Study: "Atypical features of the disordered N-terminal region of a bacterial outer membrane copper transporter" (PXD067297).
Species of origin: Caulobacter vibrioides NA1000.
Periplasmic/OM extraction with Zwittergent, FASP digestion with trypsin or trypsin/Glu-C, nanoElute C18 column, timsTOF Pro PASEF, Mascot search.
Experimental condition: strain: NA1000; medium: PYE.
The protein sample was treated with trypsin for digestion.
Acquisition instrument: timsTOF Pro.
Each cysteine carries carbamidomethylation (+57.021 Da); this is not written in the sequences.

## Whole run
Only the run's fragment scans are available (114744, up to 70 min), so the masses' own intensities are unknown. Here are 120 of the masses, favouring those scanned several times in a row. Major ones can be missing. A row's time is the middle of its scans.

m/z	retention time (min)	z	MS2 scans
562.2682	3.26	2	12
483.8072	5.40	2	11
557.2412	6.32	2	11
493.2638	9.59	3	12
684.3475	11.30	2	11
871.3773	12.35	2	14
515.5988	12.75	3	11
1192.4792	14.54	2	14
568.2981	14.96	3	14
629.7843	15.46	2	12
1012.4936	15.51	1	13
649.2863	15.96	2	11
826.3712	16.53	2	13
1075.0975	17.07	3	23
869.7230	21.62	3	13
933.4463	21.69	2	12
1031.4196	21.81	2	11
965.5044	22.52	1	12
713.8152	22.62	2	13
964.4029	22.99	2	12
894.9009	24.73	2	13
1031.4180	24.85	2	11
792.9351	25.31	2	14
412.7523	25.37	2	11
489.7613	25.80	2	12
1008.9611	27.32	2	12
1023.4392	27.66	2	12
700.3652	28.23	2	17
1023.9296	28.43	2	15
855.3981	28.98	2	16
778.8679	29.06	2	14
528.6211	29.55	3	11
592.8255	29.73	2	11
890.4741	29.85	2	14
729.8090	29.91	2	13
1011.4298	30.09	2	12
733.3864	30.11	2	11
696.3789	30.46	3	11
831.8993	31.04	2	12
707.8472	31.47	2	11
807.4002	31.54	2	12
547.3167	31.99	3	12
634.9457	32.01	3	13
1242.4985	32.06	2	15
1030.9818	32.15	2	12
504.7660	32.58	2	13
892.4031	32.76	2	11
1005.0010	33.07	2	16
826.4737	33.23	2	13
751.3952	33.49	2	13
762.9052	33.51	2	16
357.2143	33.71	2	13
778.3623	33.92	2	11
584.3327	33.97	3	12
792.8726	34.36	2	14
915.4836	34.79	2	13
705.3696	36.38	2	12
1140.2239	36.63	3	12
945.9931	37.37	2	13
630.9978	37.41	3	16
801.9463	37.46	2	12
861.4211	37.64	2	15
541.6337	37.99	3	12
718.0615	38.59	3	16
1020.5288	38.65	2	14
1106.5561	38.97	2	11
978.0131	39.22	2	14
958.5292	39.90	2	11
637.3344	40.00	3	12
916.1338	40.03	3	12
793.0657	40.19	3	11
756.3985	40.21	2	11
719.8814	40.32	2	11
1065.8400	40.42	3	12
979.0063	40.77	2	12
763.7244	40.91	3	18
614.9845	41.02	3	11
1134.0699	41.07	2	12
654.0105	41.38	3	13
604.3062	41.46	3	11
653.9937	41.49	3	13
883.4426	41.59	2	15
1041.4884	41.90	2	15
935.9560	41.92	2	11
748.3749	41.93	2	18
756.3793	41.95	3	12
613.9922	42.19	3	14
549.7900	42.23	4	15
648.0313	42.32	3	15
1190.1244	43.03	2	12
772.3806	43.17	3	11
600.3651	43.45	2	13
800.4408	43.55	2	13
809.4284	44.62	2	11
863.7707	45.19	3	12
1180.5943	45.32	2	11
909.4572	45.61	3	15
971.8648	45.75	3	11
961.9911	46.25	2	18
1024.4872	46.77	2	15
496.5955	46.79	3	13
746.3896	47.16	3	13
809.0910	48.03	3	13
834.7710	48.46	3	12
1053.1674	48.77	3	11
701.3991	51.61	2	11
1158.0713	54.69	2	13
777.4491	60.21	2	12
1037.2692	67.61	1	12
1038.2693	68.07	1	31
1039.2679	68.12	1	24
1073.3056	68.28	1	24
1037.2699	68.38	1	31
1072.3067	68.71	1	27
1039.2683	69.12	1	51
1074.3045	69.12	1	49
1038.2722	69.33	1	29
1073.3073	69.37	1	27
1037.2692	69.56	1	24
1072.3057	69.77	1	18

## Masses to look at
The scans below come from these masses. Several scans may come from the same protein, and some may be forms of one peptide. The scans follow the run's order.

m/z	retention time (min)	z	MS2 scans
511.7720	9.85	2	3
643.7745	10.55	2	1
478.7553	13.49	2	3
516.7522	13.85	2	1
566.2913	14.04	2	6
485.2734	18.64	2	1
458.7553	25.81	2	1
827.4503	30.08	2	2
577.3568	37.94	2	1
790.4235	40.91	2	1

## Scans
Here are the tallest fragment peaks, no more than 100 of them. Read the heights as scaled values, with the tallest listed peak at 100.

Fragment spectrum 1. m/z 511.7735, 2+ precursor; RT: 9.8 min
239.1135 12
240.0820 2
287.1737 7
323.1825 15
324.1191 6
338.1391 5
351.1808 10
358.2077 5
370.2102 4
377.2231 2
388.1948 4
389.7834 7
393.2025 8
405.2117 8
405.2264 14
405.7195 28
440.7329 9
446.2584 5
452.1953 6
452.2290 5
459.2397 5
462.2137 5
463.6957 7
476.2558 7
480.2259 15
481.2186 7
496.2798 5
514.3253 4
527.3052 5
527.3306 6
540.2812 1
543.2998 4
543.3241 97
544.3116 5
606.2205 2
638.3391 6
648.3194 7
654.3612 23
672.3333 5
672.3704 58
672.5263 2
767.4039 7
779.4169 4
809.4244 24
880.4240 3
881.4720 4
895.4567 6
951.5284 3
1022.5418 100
Candidates:
1. AAAHEPAVTR: 0.99
Ion assignments:
* 323.18 = a4
* 351.18 = b4
* 358.21 = y3-NH3
* 405.21 = y7^2
* 440.73 = y8^2
* 452.23 = a5
* 462.21 = b5-H2O
* 476.26 = y9^2
* 480.23 = b5
* 543.32 = y5
* 648.32 = b7
* 654.36 = y6-H2O
* 672.37 = y6
* 809.42 = y7
* 1022.54 = precursor

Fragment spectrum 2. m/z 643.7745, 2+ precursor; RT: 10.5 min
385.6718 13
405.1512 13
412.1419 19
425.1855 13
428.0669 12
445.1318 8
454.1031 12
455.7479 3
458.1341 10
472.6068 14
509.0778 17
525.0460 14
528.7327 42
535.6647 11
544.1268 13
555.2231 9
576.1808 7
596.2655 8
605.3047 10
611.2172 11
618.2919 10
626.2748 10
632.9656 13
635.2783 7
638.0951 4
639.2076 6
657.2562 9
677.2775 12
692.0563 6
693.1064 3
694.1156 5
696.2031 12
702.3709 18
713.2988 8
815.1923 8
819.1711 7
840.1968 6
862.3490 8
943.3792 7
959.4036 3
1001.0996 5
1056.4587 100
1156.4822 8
Candidates:
1. ETPPDEDEQAR: 0.70
Ion assignments:
* 528.73 = y9^2
* 862.35 = y7
* 959.40 = y8
* 1056.46 = y9

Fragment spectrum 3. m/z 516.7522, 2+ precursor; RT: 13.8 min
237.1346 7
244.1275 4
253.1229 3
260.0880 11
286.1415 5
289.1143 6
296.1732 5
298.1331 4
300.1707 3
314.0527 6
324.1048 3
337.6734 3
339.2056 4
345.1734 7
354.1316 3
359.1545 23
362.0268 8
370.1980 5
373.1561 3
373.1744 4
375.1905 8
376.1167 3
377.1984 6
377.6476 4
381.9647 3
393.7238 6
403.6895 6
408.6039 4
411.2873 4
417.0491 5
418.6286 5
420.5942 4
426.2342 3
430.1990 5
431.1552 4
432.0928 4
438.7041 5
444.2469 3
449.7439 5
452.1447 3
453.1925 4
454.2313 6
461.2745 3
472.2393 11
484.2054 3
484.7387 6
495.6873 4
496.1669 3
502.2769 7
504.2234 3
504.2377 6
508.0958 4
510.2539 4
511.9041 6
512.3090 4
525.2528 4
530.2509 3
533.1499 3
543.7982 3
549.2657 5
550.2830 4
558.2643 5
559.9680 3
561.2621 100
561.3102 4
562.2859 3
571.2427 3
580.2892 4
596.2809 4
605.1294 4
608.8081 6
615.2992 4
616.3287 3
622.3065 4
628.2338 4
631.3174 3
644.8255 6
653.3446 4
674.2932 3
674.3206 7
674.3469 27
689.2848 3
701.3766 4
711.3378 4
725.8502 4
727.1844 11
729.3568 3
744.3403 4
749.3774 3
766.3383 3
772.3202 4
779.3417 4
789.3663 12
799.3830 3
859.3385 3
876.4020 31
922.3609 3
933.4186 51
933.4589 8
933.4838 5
Candidates:
1. VGSDIGEAER: 0.99
Ion assignments:
* 244.13 = b3
* 260.09 = int GSD
* 337.67 = y6^2
* 359.15 = b4
* 375.19 = y3
* 430.20 = y8-NH3^2
* 438.70 = y8^2
* 454.23 = b5-H2O
* 472.24 = b5
* 504.24 = y4
* 561.26 = y5
* 674.35 = y6
* 711.34 = b8-H2O
* 789.37 = y7
* 876.40 = y8
* 933.42 = y9

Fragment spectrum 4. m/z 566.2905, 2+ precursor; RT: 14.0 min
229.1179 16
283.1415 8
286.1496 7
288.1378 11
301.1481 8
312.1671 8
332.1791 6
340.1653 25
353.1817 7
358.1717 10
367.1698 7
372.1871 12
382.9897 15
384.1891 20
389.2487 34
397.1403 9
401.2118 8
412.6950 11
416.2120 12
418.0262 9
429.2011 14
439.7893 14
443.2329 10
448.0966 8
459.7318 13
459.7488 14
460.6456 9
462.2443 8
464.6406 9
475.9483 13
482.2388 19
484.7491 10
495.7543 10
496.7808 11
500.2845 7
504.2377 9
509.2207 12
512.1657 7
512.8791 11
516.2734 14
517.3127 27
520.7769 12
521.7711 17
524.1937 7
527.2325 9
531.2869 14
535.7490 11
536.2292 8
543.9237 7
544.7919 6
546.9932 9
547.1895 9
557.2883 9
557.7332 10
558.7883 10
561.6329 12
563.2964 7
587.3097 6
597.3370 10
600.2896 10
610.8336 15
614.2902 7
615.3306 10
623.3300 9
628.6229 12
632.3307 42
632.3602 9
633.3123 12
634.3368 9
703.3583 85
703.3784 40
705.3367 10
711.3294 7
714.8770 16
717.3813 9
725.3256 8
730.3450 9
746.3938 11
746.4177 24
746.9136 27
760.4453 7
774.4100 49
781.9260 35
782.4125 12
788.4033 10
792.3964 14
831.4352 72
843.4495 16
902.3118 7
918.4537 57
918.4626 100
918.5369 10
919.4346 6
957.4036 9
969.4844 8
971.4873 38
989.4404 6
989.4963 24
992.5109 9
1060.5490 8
Candidates:
1. AAASGAADQITR: 0.99
Ion assignments:
* 283.14 = b4-H2O
* 301.15 = b4
* 340.17 = b5-H2O
* 358.17 = b5
* 389.25 = y3
* 401.21 = a6
* 416.21 = y8^2
* 429.20 = b6
* 459.73 = y9^2
* 482.24 = b7-H2O
* 500.28 = y4-NH3
* 517.31 = y4
* 521.77 = y11-H2O^2
* 557.29 = precursor-H2O^2
* 632.33 = y5
* 703.38 = y6
* 725.33 = b9-H2O
* 774.41 = y7
* 831.44 = y8
* 918.46 = y9
* 971.49 = y10-H2O
* 989.50 = y10
* 1060.55 = y11

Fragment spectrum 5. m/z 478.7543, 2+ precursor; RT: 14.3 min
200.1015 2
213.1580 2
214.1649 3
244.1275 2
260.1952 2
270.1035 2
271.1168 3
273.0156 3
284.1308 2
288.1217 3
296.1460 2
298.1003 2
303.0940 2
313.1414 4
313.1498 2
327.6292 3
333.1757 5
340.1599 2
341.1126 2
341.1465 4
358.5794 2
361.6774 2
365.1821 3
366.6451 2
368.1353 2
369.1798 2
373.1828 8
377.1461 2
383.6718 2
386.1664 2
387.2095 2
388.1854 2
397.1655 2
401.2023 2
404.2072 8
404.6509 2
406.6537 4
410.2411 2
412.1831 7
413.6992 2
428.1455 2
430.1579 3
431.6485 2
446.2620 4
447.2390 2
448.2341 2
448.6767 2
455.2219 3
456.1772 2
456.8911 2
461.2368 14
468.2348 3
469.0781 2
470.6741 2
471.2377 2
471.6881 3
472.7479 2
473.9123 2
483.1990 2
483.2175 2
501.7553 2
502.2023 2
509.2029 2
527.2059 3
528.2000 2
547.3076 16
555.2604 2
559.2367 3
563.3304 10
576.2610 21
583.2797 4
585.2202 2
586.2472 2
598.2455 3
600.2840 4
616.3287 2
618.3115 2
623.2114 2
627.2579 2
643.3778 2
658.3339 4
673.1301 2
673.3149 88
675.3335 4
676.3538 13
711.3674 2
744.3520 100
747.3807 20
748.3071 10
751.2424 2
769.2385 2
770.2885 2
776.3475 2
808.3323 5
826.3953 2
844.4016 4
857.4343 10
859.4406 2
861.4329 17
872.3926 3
Candidates:
1. VIAPDGAADK: 0.99
Ion assignments:
* 200.10 = int GAA
* 213.16 = b2
* 244.13 = y2-H2O
* 333.18 = y3
* 341.15 = int APDG
* 404.21 = y4
* 412.18 = int PDGAA
* 461.24 = y5
* 527.21 = int PDGAAD
* 559.24 = y6-NH3
* 576.26 = y6
* 673.31 = y7
* 744.35 = y8
* 857.43 = y9

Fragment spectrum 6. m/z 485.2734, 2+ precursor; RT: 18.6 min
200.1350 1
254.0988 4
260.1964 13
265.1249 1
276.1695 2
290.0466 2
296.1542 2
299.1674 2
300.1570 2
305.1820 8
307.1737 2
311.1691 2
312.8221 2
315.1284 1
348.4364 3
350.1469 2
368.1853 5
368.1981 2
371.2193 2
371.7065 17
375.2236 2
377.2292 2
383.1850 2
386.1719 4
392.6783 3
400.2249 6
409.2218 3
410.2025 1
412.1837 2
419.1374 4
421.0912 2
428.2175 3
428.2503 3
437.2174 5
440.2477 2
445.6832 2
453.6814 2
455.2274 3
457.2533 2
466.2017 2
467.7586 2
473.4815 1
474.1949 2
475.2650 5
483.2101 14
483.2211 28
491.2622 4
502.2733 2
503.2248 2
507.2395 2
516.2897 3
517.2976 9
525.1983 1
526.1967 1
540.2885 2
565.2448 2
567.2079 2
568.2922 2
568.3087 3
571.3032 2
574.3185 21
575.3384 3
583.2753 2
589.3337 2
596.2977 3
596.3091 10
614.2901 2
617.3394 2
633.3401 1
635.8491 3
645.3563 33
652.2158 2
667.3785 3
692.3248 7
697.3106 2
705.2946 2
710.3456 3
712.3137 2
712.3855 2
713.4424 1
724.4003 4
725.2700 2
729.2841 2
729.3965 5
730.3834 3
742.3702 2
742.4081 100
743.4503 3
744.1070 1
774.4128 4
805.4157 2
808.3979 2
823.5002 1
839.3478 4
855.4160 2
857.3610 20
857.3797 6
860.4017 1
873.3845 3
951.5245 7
Candidates:
1. QVPAGAADLK: 0.99
Ion assignments:
* 260.20 = y2
* 300.16 = int ADL
* 307.17 = b3-H2O
* 315.13 = int GAAD
* 371.71 = y8^2
* 375.22 = y3
* 428.25 = y4-H2O
* 483.22 = int PAGAAD
* 517.30 = y5
* 574.32 = y6
* 645.36 = y7
* 710.35 = b8
* 724.40 = y8-H2O
* 742.41 = y8
* 805.42 = b9-H2O

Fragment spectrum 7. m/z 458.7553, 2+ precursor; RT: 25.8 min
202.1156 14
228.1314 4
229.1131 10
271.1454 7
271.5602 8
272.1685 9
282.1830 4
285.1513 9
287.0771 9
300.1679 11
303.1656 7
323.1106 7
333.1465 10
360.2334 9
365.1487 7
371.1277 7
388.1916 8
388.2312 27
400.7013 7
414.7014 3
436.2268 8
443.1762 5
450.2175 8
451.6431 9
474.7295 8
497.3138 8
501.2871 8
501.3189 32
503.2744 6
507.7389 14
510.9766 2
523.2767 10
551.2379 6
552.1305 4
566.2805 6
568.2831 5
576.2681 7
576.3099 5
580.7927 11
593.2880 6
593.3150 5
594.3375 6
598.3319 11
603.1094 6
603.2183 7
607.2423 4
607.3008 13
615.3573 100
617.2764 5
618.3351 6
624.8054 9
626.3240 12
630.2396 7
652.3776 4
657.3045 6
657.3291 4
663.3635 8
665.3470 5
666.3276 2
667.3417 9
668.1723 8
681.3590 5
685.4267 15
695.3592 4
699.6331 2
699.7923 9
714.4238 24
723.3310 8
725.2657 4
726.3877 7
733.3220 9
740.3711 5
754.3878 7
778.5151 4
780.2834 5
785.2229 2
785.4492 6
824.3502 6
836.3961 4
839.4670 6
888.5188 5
Candidates:
1. MAVNLAAAR: 0.99
Ion assignments:
* 300.17 = y3-NH3
* 388.23 = y4
* 501.32 = y5
* 598.33 = y6-NH3
* 615.36 = y6
* 714.42 = y7
* 785.45 = y8

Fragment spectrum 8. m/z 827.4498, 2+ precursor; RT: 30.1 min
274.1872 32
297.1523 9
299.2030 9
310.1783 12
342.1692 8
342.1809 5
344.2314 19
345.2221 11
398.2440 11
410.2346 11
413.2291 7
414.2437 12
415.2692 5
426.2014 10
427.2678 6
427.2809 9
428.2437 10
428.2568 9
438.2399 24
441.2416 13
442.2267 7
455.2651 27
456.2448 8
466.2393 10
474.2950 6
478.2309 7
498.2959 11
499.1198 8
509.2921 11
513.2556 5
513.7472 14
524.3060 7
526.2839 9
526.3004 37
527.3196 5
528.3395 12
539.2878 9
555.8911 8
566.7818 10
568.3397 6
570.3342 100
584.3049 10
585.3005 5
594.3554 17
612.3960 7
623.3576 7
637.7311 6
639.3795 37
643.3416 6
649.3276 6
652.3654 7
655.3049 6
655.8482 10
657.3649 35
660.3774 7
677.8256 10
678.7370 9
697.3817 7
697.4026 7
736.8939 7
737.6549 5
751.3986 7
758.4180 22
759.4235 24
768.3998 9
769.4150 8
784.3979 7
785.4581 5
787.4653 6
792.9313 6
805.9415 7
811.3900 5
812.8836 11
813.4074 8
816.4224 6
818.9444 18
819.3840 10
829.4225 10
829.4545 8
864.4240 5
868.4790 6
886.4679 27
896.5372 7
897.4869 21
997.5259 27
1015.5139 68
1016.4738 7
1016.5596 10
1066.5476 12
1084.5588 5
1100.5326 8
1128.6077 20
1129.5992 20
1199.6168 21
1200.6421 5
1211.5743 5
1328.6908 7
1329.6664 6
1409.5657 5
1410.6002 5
Candidates:
1. ALAAQALEQTSPQAVR: 0.99
Ion assignments:
* 274.19 = y2
* 297.15 = int PQA
* 345.22 = y3
* 427.27 = a5
* 438.24 = b5-NH3
* 442.23 = int QALE
* 455.27 = b5
* 526.30 = b6
* 570.33 = y5
* 639.38 = b7
* 655.85 = y12-NH3^2
* 657.36 = y6
* 751.40 = b8-NH3
* 758.42 = y7
* 818.94 = precursor-NH3^2
* 886.47 = y8
* 997.53 = b10
* 1015.51 = y9
* 1066.55 = b11-H2O
* 1084.56 = b11
* 1128.61 = y10
* 1199.62 = y11

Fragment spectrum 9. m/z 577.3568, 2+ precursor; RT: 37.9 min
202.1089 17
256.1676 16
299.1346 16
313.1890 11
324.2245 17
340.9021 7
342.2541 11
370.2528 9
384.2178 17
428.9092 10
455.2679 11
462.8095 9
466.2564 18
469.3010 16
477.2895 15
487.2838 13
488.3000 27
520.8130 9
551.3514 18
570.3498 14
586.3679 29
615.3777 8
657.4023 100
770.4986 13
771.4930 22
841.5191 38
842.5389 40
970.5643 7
Candidates:
1. LAQALAVLAQR: 0.99
Ion assignments:
* 313.19 = b3
* 384.22 = b4
* 520.81 = y10^2
* 586.37 = y5
* 657.40 = y6
* 770.50 = y7
* 841.52 = y8

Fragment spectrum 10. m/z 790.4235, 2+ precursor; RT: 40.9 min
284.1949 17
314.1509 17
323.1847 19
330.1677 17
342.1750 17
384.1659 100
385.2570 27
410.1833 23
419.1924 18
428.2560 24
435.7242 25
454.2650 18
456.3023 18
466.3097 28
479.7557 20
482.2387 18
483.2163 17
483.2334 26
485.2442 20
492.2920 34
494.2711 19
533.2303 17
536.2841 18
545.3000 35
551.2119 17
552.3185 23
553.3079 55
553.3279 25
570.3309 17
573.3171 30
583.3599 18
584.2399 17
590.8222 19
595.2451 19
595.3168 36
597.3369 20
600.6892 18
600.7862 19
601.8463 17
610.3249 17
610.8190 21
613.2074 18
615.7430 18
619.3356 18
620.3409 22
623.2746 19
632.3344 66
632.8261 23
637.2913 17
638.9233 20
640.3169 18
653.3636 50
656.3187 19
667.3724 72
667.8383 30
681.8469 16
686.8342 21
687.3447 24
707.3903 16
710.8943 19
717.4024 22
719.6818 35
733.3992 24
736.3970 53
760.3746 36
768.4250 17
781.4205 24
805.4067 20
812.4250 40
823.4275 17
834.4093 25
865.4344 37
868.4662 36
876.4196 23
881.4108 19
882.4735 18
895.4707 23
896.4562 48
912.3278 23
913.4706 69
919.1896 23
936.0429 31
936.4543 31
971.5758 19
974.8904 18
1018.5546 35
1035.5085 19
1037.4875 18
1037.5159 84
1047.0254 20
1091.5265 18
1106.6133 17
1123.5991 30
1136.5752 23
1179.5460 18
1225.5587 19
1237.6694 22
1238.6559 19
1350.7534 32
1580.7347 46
Candidates:
1. ALVQGQTNTPLGGLNP: 0.99
Ion assignments:
* 284.19 = b3
* 342.18 = int GGLN
* 553.31 = y6-NH3
* 570.33 = y6
* 597.34 = b6
* 667.37 = y7
* 768.43 = y8
* 781.42 = precursor-H2O^2
* 812.43 = b8
* 865.43 = y9-NH3
* 882.47 = y9
* 895.47 = b9-H2O
* 896.46 = b9-NH3
* 913.47 = b9
* 1123.60 = b11
* 1237.67 = b13
* 1350.75 = b14

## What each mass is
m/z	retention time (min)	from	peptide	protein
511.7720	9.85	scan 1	AAAHEPAVTR	phosphoenolpyruvate--protein phosphotransferase (A0A0H3C647)
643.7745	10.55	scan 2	ETPPDEDEQAR (uncertain)	phosphoenolpyruvate--protein phosphotransferase (A0A0H3C647), if the peptide is right
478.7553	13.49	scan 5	VIAPDGAADK	DUF4198 domain-containing protein (A0A0H3CE32)
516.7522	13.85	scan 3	VGSDIGEAER	3-carboxy-cis,cis-muconate cycloisomerase (A0A0H3CC92)
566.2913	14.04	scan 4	AAASGAADQITR	phosphoenolpyruvate--protein phosphotransferase (A0A0H3C647)
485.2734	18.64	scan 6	QVPAGAADLK	DUF4198 domain-containing protein (A0A0H3CE32)
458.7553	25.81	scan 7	MAVNLAAAR	3-carboxy-cis,cis-muconate cycloisomerase (A0A0H3CC92)
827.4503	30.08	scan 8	ALAAQALEQTSPQAVR	phosphoenolpyruvate--protein phosphotransferase (A0A0H3C647)
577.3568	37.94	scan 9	LAQALAVLAQR	3-carboxy-cis,cis-muconate cycloisomerase (A0A0H3CC92)
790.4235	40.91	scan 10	ALVQGQTNTPLGGLNP	phosphoenolpyruvate--protein phosphotransferase (A0A0H3C647)

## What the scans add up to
- Scans 1, 4, 8 and 10: 4 peptides of phosphoenolpyruvate--protein phosphotransferase (CCNA_00571, A0A0H3C647). These scans cover residues 187-198, 560-569 and 847-878 of its 878 residues. Scan 2 may belong here too.
- Scans 3, 7 and 9: 3 peptides of 3-carboxy-cis,cis-muconate cycloisomerase (CCNA_02493, A0A0H3CC92). These scans cover residues 129-139 and 351-369 of its 382 residues.
- Scans 5 and 6: 2 peptides of DUF4198 domain-containing protein (CCNA_03157, A0A0H3CE32). These scans cover residues 73-82 and 137-146 of its 294 residues.